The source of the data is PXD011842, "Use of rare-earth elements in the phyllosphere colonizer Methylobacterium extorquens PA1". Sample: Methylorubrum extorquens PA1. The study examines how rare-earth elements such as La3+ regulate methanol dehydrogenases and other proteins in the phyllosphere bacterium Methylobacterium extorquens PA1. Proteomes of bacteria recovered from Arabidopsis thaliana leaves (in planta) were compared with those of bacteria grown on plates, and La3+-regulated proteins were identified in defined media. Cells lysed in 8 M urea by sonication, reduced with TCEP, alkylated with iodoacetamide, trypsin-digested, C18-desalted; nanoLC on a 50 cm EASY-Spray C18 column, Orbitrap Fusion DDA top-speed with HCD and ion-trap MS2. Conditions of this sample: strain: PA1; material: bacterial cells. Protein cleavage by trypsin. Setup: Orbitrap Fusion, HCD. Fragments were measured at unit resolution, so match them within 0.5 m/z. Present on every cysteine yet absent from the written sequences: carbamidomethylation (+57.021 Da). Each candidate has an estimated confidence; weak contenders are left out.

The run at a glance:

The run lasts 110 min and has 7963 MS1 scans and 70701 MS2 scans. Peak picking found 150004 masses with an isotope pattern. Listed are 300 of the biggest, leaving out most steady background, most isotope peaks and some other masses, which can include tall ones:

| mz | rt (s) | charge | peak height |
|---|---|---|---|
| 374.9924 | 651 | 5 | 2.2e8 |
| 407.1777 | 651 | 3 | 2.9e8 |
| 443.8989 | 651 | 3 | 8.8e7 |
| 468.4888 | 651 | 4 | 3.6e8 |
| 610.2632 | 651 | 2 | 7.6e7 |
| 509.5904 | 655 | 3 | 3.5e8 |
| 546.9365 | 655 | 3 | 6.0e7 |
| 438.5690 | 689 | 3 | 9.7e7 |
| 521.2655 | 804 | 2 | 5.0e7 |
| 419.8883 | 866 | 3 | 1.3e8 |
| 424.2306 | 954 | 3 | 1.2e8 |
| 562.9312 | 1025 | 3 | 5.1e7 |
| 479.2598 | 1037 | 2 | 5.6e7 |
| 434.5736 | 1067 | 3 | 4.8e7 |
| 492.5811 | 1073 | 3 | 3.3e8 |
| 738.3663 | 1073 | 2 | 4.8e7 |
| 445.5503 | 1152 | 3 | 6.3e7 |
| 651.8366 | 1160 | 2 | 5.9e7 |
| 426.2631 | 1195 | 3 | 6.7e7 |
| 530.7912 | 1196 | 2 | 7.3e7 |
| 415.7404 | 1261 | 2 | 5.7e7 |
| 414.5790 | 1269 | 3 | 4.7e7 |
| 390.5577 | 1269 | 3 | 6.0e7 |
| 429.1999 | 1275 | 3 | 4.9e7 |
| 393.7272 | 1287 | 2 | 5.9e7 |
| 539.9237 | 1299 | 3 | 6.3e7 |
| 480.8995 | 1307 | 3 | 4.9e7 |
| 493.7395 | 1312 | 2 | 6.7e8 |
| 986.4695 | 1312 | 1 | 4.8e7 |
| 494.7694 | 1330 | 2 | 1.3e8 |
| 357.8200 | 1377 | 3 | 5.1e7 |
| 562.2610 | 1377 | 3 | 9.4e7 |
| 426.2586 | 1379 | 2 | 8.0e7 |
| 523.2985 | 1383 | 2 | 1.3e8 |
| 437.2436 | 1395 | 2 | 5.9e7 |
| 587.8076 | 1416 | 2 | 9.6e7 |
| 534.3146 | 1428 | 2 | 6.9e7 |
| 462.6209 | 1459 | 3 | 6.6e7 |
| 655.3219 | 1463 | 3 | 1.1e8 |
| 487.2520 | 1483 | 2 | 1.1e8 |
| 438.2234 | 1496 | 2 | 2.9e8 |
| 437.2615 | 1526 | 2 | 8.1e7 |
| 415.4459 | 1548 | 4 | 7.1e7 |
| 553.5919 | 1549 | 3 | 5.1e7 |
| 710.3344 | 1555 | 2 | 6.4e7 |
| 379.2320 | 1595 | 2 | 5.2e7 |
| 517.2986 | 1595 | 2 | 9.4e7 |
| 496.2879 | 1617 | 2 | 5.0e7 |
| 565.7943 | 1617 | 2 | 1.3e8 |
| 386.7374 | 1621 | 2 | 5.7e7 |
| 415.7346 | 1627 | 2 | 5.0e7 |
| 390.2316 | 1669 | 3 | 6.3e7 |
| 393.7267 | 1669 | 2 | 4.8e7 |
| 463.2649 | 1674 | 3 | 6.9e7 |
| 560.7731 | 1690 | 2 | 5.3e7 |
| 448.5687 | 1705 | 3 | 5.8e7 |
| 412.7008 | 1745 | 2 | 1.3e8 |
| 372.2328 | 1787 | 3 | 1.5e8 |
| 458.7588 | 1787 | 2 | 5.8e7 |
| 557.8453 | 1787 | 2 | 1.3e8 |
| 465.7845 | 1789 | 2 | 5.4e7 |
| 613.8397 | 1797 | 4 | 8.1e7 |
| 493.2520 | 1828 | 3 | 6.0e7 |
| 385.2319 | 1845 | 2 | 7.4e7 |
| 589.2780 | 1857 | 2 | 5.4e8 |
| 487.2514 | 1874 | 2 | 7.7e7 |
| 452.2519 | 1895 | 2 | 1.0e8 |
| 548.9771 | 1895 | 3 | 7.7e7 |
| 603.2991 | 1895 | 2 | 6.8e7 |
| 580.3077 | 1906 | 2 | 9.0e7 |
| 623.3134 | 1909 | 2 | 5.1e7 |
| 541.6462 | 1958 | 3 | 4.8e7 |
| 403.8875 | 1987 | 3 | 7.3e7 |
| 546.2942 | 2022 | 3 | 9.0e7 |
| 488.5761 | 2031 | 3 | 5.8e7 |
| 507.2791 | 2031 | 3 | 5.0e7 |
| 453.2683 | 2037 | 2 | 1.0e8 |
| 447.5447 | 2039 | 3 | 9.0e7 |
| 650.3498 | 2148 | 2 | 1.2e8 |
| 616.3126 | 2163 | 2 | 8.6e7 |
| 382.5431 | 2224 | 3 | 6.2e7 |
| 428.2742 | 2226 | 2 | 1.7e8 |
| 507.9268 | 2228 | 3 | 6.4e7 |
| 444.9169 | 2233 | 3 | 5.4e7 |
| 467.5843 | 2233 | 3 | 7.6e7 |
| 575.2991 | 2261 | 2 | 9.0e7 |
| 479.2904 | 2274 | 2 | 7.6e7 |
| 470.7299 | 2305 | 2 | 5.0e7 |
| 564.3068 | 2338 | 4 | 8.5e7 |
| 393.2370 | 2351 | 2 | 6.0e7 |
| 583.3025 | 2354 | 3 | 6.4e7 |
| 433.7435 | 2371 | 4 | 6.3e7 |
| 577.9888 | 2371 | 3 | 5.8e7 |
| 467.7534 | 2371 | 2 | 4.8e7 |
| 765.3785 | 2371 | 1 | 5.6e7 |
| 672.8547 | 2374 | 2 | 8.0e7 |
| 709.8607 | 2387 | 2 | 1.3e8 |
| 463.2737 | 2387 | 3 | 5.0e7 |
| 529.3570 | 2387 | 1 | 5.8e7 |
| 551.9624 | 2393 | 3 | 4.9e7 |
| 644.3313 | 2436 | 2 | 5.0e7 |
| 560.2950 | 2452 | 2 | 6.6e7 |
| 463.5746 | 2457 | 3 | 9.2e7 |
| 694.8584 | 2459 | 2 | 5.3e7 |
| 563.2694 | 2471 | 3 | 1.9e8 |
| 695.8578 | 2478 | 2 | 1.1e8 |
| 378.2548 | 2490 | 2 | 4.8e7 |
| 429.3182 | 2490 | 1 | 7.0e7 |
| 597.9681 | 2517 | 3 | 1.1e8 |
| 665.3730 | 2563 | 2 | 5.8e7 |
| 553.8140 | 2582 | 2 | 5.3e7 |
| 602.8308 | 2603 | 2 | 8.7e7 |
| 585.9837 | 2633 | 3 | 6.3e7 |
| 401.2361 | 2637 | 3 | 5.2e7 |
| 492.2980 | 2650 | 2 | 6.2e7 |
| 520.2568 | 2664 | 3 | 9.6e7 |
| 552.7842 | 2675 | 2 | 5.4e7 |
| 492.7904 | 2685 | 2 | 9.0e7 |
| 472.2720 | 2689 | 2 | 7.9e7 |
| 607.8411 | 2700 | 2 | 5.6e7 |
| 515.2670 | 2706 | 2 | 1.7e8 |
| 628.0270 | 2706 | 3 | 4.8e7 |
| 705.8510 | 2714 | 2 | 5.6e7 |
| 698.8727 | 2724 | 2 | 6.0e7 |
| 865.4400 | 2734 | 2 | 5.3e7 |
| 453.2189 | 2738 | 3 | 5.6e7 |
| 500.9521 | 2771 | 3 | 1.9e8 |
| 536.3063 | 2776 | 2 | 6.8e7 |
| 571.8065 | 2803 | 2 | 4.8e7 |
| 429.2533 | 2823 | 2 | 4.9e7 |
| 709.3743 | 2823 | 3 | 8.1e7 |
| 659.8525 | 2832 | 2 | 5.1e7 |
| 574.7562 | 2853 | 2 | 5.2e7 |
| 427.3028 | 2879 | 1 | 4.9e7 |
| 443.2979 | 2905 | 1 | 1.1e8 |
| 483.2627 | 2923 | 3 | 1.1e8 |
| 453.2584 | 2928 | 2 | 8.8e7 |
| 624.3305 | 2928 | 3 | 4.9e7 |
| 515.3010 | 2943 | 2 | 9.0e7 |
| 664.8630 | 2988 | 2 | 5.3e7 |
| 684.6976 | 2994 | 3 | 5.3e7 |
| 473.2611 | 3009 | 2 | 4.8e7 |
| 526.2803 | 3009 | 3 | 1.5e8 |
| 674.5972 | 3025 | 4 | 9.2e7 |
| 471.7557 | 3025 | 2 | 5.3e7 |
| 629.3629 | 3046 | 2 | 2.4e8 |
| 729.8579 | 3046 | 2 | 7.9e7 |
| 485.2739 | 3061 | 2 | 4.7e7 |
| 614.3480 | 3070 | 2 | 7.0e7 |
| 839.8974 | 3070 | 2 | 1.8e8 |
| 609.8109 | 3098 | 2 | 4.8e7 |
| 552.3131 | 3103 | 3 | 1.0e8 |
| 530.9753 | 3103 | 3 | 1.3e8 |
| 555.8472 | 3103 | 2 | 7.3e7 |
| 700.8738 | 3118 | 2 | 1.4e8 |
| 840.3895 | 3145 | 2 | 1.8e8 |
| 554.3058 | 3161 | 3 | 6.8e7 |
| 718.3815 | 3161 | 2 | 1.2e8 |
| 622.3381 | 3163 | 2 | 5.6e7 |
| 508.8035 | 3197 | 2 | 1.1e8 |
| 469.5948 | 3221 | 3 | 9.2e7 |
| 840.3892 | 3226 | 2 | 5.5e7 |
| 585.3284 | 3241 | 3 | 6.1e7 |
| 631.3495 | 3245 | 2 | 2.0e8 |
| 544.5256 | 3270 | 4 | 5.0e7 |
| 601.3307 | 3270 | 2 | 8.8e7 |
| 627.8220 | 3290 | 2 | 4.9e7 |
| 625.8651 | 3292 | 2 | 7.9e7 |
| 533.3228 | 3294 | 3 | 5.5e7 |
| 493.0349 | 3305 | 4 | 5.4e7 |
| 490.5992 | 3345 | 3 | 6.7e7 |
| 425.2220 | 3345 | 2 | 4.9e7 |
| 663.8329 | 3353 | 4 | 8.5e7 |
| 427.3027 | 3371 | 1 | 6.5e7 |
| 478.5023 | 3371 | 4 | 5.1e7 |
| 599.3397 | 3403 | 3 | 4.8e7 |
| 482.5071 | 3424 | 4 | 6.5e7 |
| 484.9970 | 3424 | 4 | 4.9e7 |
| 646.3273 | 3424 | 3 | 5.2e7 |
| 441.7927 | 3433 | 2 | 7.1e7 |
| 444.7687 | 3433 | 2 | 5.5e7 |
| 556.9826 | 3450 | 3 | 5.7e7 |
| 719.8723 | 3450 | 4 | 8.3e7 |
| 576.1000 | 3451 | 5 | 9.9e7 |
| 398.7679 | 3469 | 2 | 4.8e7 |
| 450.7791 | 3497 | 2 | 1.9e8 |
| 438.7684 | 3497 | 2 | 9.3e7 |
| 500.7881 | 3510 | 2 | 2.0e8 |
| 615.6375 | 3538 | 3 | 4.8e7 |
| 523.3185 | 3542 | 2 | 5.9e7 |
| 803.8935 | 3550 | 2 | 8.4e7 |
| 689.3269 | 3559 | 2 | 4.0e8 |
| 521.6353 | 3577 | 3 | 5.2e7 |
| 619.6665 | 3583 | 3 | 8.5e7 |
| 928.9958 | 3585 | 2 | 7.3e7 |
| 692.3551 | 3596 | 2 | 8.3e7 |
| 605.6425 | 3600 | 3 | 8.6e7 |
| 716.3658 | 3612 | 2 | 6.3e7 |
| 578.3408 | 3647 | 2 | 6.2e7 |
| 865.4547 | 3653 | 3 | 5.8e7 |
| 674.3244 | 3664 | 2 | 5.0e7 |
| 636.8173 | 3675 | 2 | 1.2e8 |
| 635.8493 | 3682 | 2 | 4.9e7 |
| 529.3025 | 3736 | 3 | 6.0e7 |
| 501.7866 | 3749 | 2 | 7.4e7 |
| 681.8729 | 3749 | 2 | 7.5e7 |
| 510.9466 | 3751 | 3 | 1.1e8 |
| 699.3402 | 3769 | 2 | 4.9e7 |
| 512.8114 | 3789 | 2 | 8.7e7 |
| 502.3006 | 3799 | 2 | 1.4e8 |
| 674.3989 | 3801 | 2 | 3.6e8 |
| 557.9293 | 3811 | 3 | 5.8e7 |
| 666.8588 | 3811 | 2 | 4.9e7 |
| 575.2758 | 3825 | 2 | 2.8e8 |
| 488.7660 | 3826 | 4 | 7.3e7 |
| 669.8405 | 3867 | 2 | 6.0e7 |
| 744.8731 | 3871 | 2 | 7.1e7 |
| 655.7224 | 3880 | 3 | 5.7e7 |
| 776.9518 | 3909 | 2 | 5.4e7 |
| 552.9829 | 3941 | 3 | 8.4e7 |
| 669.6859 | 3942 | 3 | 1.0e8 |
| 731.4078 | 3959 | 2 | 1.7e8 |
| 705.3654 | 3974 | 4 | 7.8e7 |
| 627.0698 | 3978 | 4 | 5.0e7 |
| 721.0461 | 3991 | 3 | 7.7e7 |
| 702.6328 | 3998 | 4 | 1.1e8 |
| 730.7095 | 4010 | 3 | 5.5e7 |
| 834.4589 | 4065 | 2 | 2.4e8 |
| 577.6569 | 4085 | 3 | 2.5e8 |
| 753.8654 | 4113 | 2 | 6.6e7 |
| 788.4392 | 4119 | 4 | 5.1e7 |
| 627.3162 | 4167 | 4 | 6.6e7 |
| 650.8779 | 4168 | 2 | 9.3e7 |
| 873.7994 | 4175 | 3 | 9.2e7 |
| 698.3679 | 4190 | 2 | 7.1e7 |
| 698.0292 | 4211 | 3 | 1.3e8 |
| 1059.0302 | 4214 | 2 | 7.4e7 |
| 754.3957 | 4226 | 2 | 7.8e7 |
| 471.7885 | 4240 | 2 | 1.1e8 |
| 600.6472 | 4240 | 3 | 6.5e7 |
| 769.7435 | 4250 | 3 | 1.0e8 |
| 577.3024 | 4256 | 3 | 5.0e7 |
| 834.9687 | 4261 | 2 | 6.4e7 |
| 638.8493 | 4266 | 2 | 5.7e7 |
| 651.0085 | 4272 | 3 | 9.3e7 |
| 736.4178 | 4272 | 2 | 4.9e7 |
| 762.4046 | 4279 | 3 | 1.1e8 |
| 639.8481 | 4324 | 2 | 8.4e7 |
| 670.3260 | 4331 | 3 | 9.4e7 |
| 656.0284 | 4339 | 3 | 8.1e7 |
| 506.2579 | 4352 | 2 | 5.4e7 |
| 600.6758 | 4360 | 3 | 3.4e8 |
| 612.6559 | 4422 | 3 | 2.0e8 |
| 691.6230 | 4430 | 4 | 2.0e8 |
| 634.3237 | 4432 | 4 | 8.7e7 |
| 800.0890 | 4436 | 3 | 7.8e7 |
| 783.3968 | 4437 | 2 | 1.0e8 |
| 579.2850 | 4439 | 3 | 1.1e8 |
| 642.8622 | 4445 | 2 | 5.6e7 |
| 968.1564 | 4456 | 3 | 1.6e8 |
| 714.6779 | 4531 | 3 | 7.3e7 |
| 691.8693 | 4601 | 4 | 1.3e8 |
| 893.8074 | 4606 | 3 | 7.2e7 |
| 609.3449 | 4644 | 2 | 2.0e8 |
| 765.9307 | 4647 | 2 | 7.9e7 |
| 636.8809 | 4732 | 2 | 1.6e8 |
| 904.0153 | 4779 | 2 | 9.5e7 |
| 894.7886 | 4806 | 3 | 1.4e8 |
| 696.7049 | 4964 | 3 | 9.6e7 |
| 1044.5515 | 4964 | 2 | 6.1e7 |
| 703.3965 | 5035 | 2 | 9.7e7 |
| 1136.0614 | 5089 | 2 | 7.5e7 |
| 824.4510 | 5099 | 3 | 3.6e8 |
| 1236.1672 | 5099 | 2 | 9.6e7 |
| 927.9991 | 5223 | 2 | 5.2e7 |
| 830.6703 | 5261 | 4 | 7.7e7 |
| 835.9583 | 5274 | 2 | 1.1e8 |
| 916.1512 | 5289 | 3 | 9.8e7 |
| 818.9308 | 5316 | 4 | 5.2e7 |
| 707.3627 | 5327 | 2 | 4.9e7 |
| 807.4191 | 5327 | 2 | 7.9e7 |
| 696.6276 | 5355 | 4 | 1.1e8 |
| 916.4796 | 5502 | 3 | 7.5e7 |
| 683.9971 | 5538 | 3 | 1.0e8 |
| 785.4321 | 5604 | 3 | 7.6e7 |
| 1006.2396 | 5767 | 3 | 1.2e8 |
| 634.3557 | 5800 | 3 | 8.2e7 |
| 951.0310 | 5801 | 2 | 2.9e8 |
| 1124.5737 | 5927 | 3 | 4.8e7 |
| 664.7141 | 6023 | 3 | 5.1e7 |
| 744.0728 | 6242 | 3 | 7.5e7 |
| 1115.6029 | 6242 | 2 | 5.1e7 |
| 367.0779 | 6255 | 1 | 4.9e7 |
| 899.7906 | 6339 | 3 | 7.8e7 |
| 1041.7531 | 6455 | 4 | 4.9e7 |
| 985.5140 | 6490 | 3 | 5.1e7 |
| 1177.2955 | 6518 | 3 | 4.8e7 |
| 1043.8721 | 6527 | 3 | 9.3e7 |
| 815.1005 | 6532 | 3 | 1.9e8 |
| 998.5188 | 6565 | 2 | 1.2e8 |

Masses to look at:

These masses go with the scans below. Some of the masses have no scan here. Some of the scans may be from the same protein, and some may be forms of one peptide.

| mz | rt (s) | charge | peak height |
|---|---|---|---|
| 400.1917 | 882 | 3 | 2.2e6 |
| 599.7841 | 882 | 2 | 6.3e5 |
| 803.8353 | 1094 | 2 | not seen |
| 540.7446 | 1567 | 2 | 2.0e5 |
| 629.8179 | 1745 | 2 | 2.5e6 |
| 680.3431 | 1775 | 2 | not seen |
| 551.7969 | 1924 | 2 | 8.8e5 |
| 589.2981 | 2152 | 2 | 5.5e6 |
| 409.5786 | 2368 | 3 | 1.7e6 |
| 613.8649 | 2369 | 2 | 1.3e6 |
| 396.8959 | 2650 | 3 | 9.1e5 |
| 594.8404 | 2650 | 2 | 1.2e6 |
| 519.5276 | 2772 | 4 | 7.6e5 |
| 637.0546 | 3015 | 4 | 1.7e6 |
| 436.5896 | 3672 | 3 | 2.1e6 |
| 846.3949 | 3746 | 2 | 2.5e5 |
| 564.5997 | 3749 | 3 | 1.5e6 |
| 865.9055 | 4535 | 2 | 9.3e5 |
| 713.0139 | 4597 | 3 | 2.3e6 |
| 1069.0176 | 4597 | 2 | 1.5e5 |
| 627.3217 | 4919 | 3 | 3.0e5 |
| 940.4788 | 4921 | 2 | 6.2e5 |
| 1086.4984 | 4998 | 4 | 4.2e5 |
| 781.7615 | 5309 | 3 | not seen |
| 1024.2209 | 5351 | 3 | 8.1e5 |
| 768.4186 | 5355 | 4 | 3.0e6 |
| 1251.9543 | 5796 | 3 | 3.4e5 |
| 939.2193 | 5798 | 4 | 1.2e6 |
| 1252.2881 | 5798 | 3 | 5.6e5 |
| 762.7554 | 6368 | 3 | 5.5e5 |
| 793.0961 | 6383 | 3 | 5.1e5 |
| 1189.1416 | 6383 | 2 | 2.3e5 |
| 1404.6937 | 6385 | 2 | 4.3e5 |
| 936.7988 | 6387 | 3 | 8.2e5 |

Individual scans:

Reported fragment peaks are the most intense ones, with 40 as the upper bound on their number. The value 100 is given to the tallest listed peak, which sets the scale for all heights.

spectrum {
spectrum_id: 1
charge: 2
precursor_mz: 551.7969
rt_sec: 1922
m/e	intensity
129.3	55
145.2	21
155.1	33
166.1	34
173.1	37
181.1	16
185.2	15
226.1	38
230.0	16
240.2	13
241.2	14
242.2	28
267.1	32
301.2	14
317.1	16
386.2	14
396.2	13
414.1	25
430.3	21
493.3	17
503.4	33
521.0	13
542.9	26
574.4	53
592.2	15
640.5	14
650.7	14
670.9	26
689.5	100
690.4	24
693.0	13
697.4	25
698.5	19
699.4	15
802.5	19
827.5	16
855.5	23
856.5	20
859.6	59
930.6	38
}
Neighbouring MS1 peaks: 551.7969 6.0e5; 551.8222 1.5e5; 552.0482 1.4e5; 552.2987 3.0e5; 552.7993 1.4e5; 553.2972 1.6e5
Ranked matches:
1. ATAGLDASVAAR 0.99
Annotation:
a2 145.2
b2-18 155.1
b2 173.1
b4 301.2
a5 386.2
b5-18 396.2
y9^2 430.3
y5 503.4
precursor-18^2 542.9
y6 574.4
y7 689.5
y7 M+1 690.4
y8 802.5
y9 859.6
y10 930.6

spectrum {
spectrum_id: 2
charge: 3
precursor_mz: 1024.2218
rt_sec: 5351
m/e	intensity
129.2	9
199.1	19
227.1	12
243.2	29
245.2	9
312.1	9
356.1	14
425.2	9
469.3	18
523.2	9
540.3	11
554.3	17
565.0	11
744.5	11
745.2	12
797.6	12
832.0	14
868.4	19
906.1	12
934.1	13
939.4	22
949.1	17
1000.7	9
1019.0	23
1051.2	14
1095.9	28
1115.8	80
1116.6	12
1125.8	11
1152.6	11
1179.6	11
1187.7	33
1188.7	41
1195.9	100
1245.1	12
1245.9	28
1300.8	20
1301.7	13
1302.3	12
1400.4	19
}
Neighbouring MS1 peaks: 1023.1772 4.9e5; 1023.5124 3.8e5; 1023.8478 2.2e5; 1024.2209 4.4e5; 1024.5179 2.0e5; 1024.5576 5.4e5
Ranked matches:
1. LLELLVCPLTKEPLEYDAAREELISR 0.90
Annotation:
a2 199.1
b2 227.1
b3 356.1
b4 469.3
a5 554.3
y20^3 797.6
y22^3 868.4
y23^3 906.1
y24^3 949.1
y19^2 1115.8
b10 1152.6
y20^2 1195.9
y21^2 1245.1

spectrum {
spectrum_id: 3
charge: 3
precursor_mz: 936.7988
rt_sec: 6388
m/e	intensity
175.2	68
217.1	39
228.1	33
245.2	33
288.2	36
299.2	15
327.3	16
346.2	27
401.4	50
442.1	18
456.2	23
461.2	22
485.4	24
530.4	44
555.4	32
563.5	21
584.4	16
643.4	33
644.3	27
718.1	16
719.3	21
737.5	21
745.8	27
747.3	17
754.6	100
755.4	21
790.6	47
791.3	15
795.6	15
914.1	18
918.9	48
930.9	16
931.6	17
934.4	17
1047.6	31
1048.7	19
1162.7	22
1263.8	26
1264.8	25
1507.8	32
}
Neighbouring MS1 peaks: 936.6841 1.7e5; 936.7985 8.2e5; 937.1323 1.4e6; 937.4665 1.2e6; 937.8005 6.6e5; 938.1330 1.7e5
Ranked matches:
1. GGIVEVQGTAEMEPFTDEQFLELLR 0.99
Annotation:
y1 175.2
b3 228.1
y2 288.2
b4 327.3
y3 401.4
b5 456.2
y4 530.4
b6 555.4
y5 643.4
y12^2 754.6
y6 790.6
precursor-18^3 930.9
y8 1047.6
y8 M+1 1048.7
y9 1162.7
y10 1263.8
y10 M+1 1264.8
y12 1507.8

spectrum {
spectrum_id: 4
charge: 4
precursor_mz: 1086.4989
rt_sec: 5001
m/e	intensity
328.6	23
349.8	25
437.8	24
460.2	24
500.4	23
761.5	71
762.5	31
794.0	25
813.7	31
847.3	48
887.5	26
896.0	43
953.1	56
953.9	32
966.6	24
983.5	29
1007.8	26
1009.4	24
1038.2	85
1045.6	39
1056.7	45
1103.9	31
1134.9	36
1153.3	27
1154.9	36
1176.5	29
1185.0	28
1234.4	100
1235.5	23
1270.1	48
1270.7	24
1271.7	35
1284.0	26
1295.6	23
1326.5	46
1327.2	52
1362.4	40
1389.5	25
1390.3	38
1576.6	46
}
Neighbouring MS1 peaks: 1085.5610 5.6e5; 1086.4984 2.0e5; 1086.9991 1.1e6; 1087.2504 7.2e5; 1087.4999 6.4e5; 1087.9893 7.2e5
Ranked matches:
1. EGICGSCAMNIEGQNALACTMGIDECKTPDNALPFLTRK 0.90
Annotation:
y7^2 437.8
b4 460.2
y4-17 500.4
y6 761.5
y6 M+1 762.5
y16^2 953.1
b9 966.6
y18^2 1038.2
y19^2 1103.9
b21^2 1134.9
b11-17 1176.5
y21^2 1234.4
y22^2 1270.1
y11 1271.7
y35^3 1295.6
y23^2 1326.5

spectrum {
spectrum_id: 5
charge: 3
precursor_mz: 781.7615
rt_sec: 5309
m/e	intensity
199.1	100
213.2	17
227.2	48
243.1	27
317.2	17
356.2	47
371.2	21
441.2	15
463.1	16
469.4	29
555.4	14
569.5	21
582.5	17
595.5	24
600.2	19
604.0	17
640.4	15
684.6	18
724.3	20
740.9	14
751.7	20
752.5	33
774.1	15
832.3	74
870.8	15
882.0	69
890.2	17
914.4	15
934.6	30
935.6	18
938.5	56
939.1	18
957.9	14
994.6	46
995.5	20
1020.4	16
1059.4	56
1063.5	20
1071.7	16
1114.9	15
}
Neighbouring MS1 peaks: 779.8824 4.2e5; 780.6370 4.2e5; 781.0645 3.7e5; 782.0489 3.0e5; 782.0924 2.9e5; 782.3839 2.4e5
Against scan 2, this peptide measures about 727.38 Da lighter. Shared peaks include that scan's b2 and b3. Moved by the same mass, divided by the ion's charge: scan 2's y19^2 to 751.7 (y13^2 here), y20^2 to 832.3 (y14^2 here).
Ranked matches:
1. LLELLVCPLTKEPLEYDAAR 0.99
Annotation:
a2 199.1
b2 227.2
y3 317.2
b3 356.2
b4 or y12^3 469.4
b5 582.5
y6 724.3
y13^2 751.7
y14^2 832.3
y8 934.6
y8 M+1 935.6
b8 or y16^2 938.5
y17^2 994.6
y18^2 1059.4
y9 1063.5

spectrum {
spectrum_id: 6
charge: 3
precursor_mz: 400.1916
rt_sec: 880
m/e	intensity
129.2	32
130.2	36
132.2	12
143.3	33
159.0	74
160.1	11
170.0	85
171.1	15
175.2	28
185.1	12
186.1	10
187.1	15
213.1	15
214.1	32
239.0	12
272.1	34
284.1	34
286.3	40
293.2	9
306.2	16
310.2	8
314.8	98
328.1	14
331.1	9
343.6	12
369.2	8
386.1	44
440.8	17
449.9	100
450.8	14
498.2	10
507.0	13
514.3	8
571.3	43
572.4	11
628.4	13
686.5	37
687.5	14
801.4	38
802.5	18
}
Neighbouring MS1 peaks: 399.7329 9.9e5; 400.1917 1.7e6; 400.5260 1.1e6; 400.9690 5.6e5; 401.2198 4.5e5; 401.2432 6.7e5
Ranked matches:
1. WNPDDGKNPR 0.99
Annotation:
imm(W) 159.0
y1 175.2
y2 272.1
b2-17 284.1
y5^2 286.3
b5^2 314.8
y6^2 or b6^2 343.6
y3-17 369.2
y3 386.1
y8-18^2 440.8
y8^2 449.9
y9^2 507.0
y4 514.3
y5 571.3
y5 M+1 572.4
b5 628.4
y7 801.4
y7 M+1 802.5

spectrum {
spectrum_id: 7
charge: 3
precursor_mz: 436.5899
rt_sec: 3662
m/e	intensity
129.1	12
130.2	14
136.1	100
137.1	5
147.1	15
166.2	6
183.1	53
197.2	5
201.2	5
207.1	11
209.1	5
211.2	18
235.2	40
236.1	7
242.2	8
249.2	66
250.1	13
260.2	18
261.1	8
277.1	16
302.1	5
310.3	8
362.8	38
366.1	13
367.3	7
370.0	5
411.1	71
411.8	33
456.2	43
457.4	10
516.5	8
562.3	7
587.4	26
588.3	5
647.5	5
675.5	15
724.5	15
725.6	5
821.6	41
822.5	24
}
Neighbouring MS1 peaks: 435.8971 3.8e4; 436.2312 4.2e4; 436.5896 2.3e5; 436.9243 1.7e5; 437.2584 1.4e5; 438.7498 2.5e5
Ranked matches:
1. IYPLPHMPVLK 0.99
Annotation:
y1-18 129.1
imm(Y) 136.1
y1 147.1
y2-18 or y6^3 242.2
a2 249.2
y2 260.2
b2 277.1
y6^2 362.8
y7^2 411.1
y4 456.2
y4 M+1 457.4
y5 587.4
y5 M+1 588.3
y6 724.5
y6 M+1 725.6
y7 821.6
y7 M+1 822.5

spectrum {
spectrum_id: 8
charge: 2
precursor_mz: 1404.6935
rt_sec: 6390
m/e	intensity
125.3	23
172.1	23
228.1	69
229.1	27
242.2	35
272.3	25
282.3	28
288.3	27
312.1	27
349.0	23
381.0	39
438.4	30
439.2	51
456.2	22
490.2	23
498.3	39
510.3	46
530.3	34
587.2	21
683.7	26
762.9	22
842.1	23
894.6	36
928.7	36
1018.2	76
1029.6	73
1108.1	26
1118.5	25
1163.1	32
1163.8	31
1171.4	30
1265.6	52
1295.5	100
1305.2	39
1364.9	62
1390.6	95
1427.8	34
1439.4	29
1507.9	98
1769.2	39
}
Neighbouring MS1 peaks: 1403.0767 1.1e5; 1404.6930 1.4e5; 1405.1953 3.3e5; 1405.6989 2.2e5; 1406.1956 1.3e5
The same neutral mass as scan 3, at another charge and at about the same time. Recurring here: scan 3's b3, b5, y2, y4 and y12.
Ranked matches:
1. GGIVEVQGTAEMEPFTDEQFLELLR 0.90
Annotation:
b3 228.1
y2 288.3
b5 456.2
y4 530.3
b7 683.7
b10-18 894.6
y19-18^2 1118.5
y12 1507.9

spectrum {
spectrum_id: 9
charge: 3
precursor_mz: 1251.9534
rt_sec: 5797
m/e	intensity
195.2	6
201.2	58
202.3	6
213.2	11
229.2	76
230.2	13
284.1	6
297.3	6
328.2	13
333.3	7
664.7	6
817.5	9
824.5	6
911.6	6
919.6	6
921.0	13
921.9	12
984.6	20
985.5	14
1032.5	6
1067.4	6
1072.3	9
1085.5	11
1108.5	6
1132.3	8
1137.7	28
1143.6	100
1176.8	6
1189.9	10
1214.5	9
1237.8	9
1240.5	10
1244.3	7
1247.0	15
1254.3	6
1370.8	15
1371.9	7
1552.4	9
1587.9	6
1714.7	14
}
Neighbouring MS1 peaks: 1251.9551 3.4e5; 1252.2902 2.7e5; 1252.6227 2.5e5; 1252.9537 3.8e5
Ranked matches:
1. DLVPDLTNFYAQHASIEPWLQTETPAPEKEWK 0.60
Annotation:
a2 201.2
b4^2 213.2
b2 229.2
b3 328.2
y2 333.3
y8 984.6
y8 M+1 985.5
y17-18^2 1032.5
y9-18 1067.4
y27^3 1072.3
y9 1085.5
y10 1214.5
y21-18^2 1244.3

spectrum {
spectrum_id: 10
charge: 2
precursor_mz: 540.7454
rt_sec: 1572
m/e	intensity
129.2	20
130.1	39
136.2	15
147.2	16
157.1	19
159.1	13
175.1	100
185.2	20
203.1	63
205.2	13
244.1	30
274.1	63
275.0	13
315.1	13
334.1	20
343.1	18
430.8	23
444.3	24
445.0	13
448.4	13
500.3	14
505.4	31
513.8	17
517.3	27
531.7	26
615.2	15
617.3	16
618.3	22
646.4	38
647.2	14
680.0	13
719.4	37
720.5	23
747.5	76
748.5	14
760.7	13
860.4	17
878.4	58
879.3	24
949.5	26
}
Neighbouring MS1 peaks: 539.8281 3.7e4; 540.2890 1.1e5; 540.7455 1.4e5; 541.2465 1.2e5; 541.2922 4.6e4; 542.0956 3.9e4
Ranked matches:
1. MAMTEQDVR 0.99
Annotation:
y1-18 157.1
a2 or y1 175.1
b2-18 185.2
b2 203.1
y2 274.1
b3 334.1
y4-17 500.3
y4 517.3
precursor-18^2 531.7
y5 646.4
y5 M+1 647.2
y6 747.5
y6 M+1 748.5
y7-18 860.4
y7 878.4
y7 M+1 879.3
y8 949.5

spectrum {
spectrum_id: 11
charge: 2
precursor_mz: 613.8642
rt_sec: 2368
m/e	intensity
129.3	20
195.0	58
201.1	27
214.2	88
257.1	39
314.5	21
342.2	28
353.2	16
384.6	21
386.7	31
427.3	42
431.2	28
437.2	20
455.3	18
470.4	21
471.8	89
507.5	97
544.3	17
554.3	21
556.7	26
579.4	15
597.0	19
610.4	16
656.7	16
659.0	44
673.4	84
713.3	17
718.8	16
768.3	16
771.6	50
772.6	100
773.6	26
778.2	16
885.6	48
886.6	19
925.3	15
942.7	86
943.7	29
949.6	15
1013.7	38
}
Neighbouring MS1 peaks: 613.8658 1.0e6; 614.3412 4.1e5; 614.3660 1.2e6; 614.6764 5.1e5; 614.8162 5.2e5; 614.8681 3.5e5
Ranked matches:
1. GGVAGLVELQRK 0.99
Annotation:
b3 214.2
b5 342.2
y6^2 386.7
y3 431.2
b6-18 437.2
b6 455.3
y8^2 471.8
y9^2 507.5
y4 544.3
b7 554.3
y5 673.4
y6 772.6
y6 M+1 773.6
y7 885.6
y7 M+1 886.6
y8 942.7
y8 M+1 943.7
y9 1013.7

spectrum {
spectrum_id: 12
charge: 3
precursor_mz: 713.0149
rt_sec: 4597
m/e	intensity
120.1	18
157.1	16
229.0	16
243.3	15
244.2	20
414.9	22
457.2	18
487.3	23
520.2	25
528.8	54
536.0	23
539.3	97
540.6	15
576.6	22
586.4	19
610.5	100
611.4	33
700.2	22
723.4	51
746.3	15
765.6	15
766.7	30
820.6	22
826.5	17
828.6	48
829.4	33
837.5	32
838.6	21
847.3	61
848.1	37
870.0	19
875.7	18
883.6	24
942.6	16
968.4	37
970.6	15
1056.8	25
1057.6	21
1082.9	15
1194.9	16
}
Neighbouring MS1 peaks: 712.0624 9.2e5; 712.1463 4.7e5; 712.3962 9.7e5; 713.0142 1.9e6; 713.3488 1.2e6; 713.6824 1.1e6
Ranked matches:
1. NRTDVQNIDLMNLAGFCR 0.99
Annotation:
imm(F) 120.1
y1-18 157.1
a2 243.3
b4^2 244.2
b7^2 414.9
b4 487.3
b9-18^2 or b9-17^2 520.2
b9^2 528.8
y4 539.3
b10-18^2 576.6
b5 586.4
y5 610.5
y5 M+1 611.4
y6 723.4
y7-17 820.6
b7 or b15^2 828.6
y7 837.5
y7 M+1 838.6
y15^2 883.6
y8 968.4
b9 1056.8

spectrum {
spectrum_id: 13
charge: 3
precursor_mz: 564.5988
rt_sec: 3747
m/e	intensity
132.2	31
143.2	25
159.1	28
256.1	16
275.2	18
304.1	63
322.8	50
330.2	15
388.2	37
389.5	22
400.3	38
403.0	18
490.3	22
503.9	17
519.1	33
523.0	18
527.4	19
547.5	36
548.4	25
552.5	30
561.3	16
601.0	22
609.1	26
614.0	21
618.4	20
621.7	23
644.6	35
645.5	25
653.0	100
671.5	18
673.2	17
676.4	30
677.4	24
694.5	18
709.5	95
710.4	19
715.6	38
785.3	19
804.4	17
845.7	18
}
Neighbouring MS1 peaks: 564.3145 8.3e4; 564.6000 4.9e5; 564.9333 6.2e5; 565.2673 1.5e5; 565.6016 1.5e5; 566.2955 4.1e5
Ranked matches:
1. NCLSNWLKDAADER 0.99
Annotation:
imm(W) 159.1
b2 275.2
y2 304.1
b3 388.2
y7^2 403.0
y4 490.3
y9^2 552.5
y5 561.3
y11^2 653.0
y6 676.4
y12^2 709.5
y7 804.4

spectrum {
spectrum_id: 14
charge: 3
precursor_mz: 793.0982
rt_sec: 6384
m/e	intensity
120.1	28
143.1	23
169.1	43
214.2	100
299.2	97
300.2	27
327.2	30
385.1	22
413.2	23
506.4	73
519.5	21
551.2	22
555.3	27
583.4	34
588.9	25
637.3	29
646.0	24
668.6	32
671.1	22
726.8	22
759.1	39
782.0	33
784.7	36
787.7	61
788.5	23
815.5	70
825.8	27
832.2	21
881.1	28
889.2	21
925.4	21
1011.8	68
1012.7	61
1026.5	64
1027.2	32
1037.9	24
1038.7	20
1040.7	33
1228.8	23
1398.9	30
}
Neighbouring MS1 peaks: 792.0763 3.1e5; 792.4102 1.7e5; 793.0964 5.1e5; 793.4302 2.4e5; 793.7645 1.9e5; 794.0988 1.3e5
Ranked matches:
1. AAAIPGSNNLAGITDPVIDALLDR 0.90
Annotation:
b2 143.1
b3 214.2
b4 327.2
y3-18 385.1
y9^2 506.4
b12^2 519.5
y12^2 671.1
b17^2 782.0
y7 815.5
y9 1011.8
y20^2 1026.5

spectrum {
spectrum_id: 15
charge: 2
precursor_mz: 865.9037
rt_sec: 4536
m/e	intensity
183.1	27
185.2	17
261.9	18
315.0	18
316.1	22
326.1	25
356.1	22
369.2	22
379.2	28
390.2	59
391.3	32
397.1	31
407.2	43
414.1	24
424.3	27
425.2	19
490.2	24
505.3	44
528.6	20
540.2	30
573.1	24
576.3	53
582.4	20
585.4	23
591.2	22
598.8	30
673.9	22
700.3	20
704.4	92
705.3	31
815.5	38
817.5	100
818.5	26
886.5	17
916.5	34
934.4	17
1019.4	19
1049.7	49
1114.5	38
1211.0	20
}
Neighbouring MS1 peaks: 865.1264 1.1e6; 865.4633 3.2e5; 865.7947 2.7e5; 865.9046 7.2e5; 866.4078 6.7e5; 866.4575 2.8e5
Ranked matches:
1. [Gln->pyro-Glu]-QITVDCDVIQADGGTR 0.99
Annotation:
b3 326.1
y4 390.2
b4-18 407.2
b4 425.2
y5 505.3
b5 540.2
y6 576.3
b6 700.3
y7 704.4
y7 M+1 705.3
b7 815.5
y8 817.5
y8 M+1 818.5
y9 916.5

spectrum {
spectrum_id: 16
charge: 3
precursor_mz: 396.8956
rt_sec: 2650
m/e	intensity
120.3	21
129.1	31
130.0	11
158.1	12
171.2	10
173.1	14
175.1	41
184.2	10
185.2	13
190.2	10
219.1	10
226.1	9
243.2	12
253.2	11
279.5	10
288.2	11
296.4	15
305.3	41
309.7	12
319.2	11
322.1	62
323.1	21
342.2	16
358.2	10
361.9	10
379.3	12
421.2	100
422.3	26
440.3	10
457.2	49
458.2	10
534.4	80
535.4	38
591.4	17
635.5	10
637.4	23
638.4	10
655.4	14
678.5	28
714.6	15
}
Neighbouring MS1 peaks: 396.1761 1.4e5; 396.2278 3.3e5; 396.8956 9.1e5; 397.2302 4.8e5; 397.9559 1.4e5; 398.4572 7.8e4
Ranked matches:
1. NKVDPTLVFR 0.99
Annotation:
y1-17 158.1
y1 175.1
b2-17 226.1
b2 243.2
b6-18^2 319.2
y2 322.1
b3 342.2
y3 421.2
y3 M+1 422.3
b4 457.2
b4 M+1 458.2
y4 534.4
y4 M+1 535.4
y5 635.5
b6 655.4

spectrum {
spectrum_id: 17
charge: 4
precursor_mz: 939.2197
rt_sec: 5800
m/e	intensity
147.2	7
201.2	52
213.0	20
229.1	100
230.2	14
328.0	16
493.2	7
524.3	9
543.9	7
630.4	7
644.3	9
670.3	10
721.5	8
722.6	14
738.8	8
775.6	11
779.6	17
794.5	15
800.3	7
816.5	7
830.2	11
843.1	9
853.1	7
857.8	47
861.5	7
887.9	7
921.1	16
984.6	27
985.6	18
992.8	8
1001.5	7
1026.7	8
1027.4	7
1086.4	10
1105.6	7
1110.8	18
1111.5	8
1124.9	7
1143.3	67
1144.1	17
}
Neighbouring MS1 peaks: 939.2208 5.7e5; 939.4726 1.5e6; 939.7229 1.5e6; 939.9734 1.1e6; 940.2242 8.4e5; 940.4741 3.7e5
Ranked matches:
1. DLVPDLTNFYAQHASIEPWLQTETPAPEKEWK 0.90
Annotation:
y1 147.2
a2 201.2
b2 229.1
b3 328.0
y12^2 722.6
y6 816.5
y8 984.6
y8 M+1 985.6
y28^3 1110.8
y19-18^2 1111.5
y29^3 1143.3

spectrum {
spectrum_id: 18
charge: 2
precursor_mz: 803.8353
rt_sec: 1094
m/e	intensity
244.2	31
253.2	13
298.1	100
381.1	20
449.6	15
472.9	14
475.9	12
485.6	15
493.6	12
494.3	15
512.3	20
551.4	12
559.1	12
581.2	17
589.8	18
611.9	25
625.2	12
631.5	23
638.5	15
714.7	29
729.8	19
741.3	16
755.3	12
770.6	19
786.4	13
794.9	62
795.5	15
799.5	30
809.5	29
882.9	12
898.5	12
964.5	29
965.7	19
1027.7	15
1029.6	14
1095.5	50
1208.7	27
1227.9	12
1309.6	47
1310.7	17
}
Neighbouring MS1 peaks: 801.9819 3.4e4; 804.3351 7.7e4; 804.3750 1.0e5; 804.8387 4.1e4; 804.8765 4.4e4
Ranked matches:
1. CHTIMNCANTCPK 0.99
Annotation:
y2 244.2
b2 298.1
b3-18 381.1
b4-18 494.3
b4 512.3
precursor-18^2 794.9
y8 964.5
y8 M+1 965.7
y9 1095.5
y10 1208.7
y11 1309.6
y11 M+1 1310.7

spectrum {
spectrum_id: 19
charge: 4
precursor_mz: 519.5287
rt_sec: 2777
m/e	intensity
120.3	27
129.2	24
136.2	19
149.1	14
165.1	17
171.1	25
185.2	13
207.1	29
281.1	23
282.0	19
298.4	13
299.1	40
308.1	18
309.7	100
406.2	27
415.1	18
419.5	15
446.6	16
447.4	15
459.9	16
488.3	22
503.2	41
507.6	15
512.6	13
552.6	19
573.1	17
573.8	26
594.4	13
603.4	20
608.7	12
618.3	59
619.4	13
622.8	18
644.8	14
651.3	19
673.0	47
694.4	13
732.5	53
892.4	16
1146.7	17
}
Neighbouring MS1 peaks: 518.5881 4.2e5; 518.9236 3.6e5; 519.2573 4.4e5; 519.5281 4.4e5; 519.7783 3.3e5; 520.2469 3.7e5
Ranked matches:
1. TPPKPRPPMTLAGLPDACR 0.90
Annotation:
a2 171.1
y5^2 309.7
y3 406.2
b5-18 or y4-18 503.2
b10^2 552.6
b11^2 608.7
y5 618.3
y5 M+1 619.4
b12^2 644.8
y12^2 651.3
b13^2 673.0

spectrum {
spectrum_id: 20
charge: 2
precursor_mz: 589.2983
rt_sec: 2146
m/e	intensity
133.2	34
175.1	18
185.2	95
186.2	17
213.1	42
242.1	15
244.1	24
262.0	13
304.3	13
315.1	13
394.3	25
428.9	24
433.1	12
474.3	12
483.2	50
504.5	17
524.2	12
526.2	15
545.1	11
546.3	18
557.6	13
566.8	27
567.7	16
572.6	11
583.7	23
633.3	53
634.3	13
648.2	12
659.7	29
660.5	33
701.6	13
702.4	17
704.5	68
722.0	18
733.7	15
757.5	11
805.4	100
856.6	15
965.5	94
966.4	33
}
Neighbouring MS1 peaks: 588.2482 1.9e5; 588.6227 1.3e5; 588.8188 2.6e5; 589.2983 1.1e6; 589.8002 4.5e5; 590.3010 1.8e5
Ranked matches:
1. VLCTASLEER 0.99
Annotation:
y1 175.1
a2 185.2
b2 213.1
y2 304.3
y3 433.1
b4 474.3
y8^2 483.2
y4 546.3
y5 633.3
y5 M+1 634.3
y6 704.5
y7 805.4
y8 965.5
y8 M+1 966.4

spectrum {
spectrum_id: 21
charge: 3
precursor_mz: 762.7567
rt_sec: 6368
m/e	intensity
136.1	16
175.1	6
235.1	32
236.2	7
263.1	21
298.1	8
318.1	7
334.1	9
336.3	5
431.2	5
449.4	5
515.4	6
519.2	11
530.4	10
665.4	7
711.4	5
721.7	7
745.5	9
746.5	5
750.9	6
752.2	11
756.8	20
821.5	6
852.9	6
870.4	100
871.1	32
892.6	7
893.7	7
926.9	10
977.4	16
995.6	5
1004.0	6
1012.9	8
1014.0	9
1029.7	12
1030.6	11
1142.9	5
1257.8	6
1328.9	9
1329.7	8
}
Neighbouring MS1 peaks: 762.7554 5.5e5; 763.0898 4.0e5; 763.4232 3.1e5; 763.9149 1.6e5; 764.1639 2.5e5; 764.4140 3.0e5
Ranked matches:
1. VYATLPEAIADLHFLLATTAR 0.99
Annotation:
imm(Y) 136.1
y1 175.1
a2 235.1
b2 263.1
b3 334.1
y4-17 431.2
y5 519.2
b5-18 530.4
y12^2 665.4
y13^2 721.7
y7 745.5
y7 M+1 746.5
y15^2 821.5
y16^2 870.4
y8 892.6
y17^2 926.9
y18^2 977.4
y19^2 1012.9
y9 or b10 1029.7
y10 1142.9
y12 1328.9
y12 M+1 1329.7

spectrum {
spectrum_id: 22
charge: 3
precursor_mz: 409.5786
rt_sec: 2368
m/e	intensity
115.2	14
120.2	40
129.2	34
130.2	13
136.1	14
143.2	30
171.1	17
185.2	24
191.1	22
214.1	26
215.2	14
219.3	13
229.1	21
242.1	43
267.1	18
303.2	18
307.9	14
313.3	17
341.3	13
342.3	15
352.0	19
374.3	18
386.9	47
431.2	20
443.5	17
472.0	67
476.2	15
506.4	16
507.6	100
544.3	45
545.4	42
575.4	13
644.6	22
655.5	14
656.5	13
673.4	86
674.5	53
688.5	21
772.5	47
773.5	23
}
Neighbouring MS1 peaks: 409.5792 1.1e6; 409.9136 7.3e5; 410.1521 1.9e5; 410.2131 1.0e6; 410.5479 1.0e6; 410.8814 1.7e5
The same neutral mass as scan 11, at another charge and at about the same time. Shared peaks include that scan's b3, y3, y4, y5, y6, y6^2, y8^2 and y9^2.
Ranked matches:
1. GGVAGLVELQRK 0.99
Annotation:
b3 214.1
b6-18^2 219.3
b4-18 267.1
y2 303.2
b8^2 or b5 342.3
y6^2 386.9
y3 431.2
y7^2 443.5
y8^2 472.0
y9^2 507.6
y4 544.3
y5 673.4
y6 772.5
y6 M+1 773.5

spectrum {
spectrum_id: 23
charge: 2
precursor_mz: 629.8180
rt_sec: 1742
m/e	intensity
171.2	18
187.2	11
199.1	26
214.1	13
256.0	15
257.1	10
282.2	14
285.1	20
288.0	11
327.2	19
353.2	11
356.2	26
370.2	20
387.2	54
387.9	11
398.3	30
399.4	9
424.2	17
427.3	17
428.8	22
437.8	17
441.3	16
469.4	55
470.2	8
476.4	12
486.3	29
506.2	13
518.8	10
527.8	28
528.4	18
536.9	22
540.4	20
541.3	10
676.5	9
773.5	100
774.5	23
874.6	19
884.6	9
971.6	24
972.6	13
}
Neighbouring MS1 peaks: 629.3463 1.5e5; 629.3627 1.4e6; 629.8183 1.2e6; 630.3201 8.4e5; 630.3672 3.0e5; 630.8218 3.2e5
Ranked matches:
1. ADTPTPTVEATR 0.99
Annotation:
b2 187.2
b3 288.0
y7^2 387.2
y8^2 437.8
y4 476.4
b5 486.3
y10^2 536.9
y6 676.5
y7 773.5
y7 M+1 774.5
y8 874.6
y9 971.6
y9 M+1 972.6

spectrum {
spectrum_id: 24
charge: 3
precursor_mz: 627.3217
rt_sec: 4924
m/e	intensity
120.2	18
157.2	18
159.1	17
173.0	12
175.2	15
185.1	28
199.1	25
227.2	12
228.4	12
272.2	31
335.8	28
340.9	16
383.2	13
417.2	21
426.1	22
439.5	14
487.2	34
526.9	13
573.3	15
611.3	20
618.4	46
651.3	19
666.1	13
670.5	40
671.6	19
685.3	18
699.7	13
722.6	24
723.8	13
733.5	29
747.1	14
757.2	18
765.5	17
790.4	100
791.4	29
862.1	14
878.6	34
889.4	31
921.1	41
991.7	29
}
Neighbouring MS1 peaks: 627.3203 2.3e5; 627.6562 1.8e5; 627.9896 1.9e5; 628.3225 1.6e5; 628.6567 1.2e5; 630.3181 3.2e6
Ranked matches:
1. APQAGWPGLLVGDMSQPR 0.99
Annotation:
y1-18 157.2
imm(W) 159.1
y1 175.2
y2 272.2
y4 487.2
b6 611.3
y5 618.4
y6 733.5
y14^2 757.2
b8 765.5
y7 790.4
y7 M+1 791.4
b9 878.6
y8 889.4
b10 991.7

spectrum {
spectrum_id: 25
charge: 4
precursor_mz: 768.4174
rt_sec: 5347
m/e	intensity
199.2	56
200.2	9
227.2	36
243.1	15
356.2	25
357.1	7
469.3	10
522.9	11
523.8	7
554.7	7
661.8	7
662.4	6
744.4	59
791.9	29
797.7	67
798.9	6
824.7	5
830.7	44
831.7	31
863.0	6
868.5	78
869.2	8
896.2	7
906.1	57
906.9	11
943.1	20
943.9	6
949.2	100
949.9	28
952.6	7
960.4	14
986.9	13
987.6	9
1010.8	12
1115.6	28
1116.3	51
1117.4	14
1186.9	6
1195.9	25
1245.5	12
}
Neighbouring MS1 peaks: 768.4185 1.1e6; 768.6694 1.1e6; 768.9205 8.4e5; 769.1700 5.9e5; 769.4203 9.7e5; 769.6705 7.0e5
The same neutral mass as scan 2, at another charge and at about the same time. The peaks in common include scan 2's b4, y19^2, y20^2, y20^3, y21^2, y22^3, y23^3 and y24^3.
Ranked matches:
1. LLELLVCPLTKEPLEYDAAREELISR 0.99
Annotation:
a2 199.2
b2 227.2
b3 356.2
b3 M+1 357.1
b4 469.3
y9^2 522.9
y14^3 554.7
y11^2 661.8
y19^3 744.4
y20^3 797.7
y21^3 830.7
y22^3 868.5
y15^2 896.2
y23^3 906.1
y24-18^3 or y24-17^3 943.1
y24^3 949.2
y16^2 or b25-18^3 960.4
y25^3 986.9
y17^2 1010.8
y19^2 1115.6
y20^2 1195.9
y21^2 1245.5

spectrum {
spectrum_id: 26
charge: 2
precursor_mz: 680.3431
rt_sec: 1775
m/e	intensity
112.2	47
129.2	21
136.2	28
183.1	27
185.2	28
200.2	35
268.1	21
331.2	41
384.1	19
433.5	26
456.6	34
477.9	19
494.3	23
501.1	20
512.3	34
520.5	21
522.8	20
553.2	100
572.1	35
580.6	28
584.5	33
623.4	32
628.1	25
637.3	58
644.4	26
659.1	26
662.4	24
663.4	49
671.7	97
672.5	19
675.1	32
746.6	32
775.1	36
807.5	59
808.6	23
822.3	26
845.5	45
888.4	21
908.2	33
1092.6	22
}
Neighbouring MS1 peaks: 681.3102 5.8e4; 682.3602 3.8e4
Ranked matches:
1. [Gln->pyro-Glu]-QRAVDAAQYQAR 0.85
Annotation:
b1 112.2
imm(Y) 136.2
b2 268.1
b5 553.2
precursor-18^2 671.7
y7 807.5
y7 M+1 808.6
y10 1092.6

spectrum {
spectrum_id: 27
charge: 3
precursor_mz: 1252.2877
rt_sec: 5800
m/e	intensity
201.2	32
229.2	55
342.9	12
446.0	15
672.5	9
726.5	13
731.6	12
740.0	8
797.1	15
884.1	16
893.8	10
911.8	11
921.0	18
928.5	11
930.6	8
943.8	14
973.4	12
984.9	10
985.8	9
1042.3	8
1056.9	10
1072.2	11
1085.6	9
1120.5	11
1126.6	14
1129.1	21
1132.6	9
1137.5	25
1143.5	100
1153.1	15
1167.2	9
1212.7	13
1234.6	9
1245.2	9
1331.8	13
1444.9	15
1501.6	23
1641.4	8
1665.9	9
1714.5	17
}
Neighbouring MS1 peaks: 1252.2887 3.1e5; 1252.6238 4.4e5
Ranked matches:
1. DLVPDLTNFYAQHASIEPWLQTETPAPEKEWK isolated at M+1 0.30
2. DLVPDLTNFYAQHASIEPWLQ[Deamidated]TETPAPEKEWK 0.20
The 1 Da shift has two readings: isotope or deamidation.
Annotation (first sequence):
a2 201.2
b2 229.2
a7 726.5
b16^2 893.8
y16^2 984.9
y9 1085.6
y19^2 1120.5

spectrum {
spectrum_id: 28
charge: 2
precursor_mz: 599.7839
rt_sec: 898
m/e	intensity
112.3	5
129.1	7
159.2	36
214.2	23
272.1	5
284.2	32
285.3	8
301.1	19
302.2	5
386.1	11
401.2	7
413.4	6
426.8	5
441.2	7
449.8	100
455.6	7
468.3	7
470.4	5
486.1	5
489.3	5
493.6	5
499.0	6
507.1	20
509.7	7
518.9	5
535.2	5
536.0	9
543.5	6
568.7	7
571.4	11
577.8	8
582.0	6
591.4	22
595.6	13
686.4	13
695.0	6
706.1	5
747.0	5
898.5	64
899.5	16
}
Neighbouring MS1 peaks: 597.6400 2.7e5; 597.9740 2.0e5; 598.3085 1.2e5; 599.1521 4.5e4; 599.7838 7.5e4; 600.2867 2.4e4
The same neutral mass as scan 6, in a different charge state and at about the same time. Shared peaks include scan 6's y2, y5, y8^2 and y9^2.
Ranked matches:
1. WNPDDGKNPR 0.99
Annotation:
y2 272.1
b2-17 284.2
b2 301.1
y7^2 401.2
y8^2 449.8
y9^2 507.1
y5 571.4
y6 686.4
y8 898.5
y8 M+1 899.5

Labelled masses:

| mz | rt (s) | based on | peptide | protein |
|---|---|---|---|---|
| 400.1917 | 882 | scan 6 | WNPDDGKNPR | sdhB |
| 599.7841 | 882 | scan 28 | WNPDDGKNPR | sdhB |
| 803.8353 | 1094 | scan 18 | CHTIMNCANTCPK | sdhB |
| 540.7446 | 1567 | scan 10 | MAMTEQDVR | trmJ |
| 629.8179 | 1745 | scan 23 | ADTPTPTVEATR | UPF0434 protein BK022_18680 (A0A1S1P316) |
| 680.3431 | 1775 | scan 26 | [Gln->pyro-Glu]-QRAVDAAQYQAR | Extracellular solute-binding protein family 5 (B7L046) |
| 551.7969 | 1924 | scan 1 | ATAGLDASVAAR | Uncharacterized protein (A0AAX3WGV3) |
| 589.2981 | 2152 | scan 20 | VLCTASLEER | rph |
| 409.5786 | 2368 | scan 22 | GGVAGLVELQRK | rph |
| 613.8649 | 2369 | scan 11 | GGVAGLVELQRK | rph |
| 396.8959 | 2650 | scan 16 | NKVDPTLVFR | sdhB |
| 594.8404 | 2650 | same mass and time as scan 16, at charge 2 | NKVDPTLVFR | sdhB |
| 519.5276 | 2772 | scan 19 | TPPKPRPPMTLAGLPDACR | mepA |
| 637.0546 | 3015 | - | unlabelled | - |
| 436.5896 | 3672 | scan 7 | IYPLPHMPVLK | sdhB |
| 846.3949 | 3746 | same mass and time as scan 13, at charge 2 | NCLSNWLKDAADER | DUF1244 domain-containing protein (A0AAX3W9R0) |
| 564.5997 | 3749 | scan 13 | NCLSNWLKDAADER | DUF1244 domain-containing protein (A0AAX3W9R0) |
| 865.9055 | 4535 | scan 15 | [Gln->pyro-Glu]-QITVDCDVIQADGGTR | rph |
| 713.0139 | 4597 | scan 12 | NRTDVQNIDLMNLAGFCR | DUF1244 domain-containing protein (A0AAX3W9R0) |
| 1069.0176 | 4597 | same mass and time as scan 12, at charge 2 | NRTDVQNIDLMNLAGFCR | DUF1244 domain-containing protein (A0AAX3W9R0) |
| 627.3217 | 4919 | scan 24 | APQAGWPGLLVGDMSQPR | mepA |
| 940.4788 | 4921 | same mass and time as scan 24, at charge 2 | APQAGWPGLLVGDMSQPR | mepA |
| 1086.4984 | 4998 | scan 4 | EGICGSCAMNIEGQNALACTMGIDECKTPDNALPFLTRK | sdhB |
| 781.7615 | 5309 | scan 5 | LLELLVCPLTKEPLEYDAAR | UPF0434 protein BK022_18680 (A0A1S1P316) |
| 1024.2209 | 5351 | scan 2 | LLELLVCPLTKEPLEYDAAREELISR | UPF0434 protein BK022_18680 (A0A1S1P316) |
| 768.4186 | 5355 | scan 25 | LLELLVCPLTKEPLEYDAAREELISR | UPF0434 protein BK022_18680 (A0A1S1P316) |
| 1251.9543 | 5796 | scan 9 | DLVPDLTNFYAQHASIEPWLQTETPAPEKEWK (uncertain) | sdhB, if the peptide is right |
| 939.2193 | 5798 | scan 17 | DLVPDLTNFYAQHASIEPWLQTETPAPEKEWK | sdhB |
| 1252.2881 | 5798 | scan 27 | DLVPDLTNFYAQHASIEPWLQTETPAPEKEWK isolated at M+1 (only a guess) | sdhB, if the peptide is right |
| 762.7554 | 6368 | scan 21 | VYATLPEAIADLHFLLATTAR | trmJ |
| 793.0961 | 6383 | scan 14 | AAAIPGSNNLAGITDPVIDALLDR | Extracellular solute-binding protein family 5 (B7L046) |
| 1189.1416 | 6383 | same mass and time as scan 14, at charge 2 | AAAIPGSNNLAGITDPVIDALLDR | Extracellular solute-binding protein family 5 (B7L046) |
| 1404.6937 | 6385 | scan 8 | GGIVEVQGTAEMEPFTDEQFLELLR | rph |
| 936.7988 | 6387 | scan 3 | GGIVEVQGTAEMEPFTDEQFLELLR | rph |

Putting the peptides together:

- Scans 2, 5, 23 and 25: 3 peptides of UPF0434 protein BK022_18680 (BK022_18680, A0A1S1P316, Methylorubrum extorquens). These scans cover residues 2-13 and 18-43 of its 68 residues.
- Scans 3, 8, 11, 15, 20 and 22: 4 peptides of Ribonuclease PH (rph, A9VZR7, Methylorubrum extorquens). These scans cover residues 37-46, 111-126, 195-219 and 223-234 of its 237 residues.
- Scans 4, 6, 7, 16, 17, 18 and 28: 6 peptides of Succinate dehydrogenase iron-sulfur subunit (sdhB, Q84FZ2, Methylorubrum extorquens). These scans cover residues 35-44, 68-77, 82-120, 128-170 and 242-254 of its 274 residues. Scans 9 and 27 may belong here too.
- Scans 10 and 21: 2 peptides of tRNA (cytidine/uridine-2'-O-)-methyltransferase TrmJ (trmJ, B7KUQ9, Methylorubrum extorquens). These scans cover residues 62-82 and 218-226 of its 245 residues.
- Scans 12 and 13: 2 peptides of DUF1244 domain-containing protein (KEC54_15450, A0AAX3W9R0, Methylorubrum extorquens). These scans cover residues 30-61 of its 106 residues.
- Scans 14 and 26: 2 peptides of Extracellular solute-binding protein family 5 (Mchl_0388, B7L046, Methylorubrum extorquens). These scans cover residues 485-496 and 527-550 of its 624 residues.
- Scans 19 and 24: 2 peptides of Penicillin-insensitive murein endopeptidase (mepA, A0AAX3WAX9, Methylorubrum extorquens). These scans cover residues 114-131 and 285-303 of its 309 residues.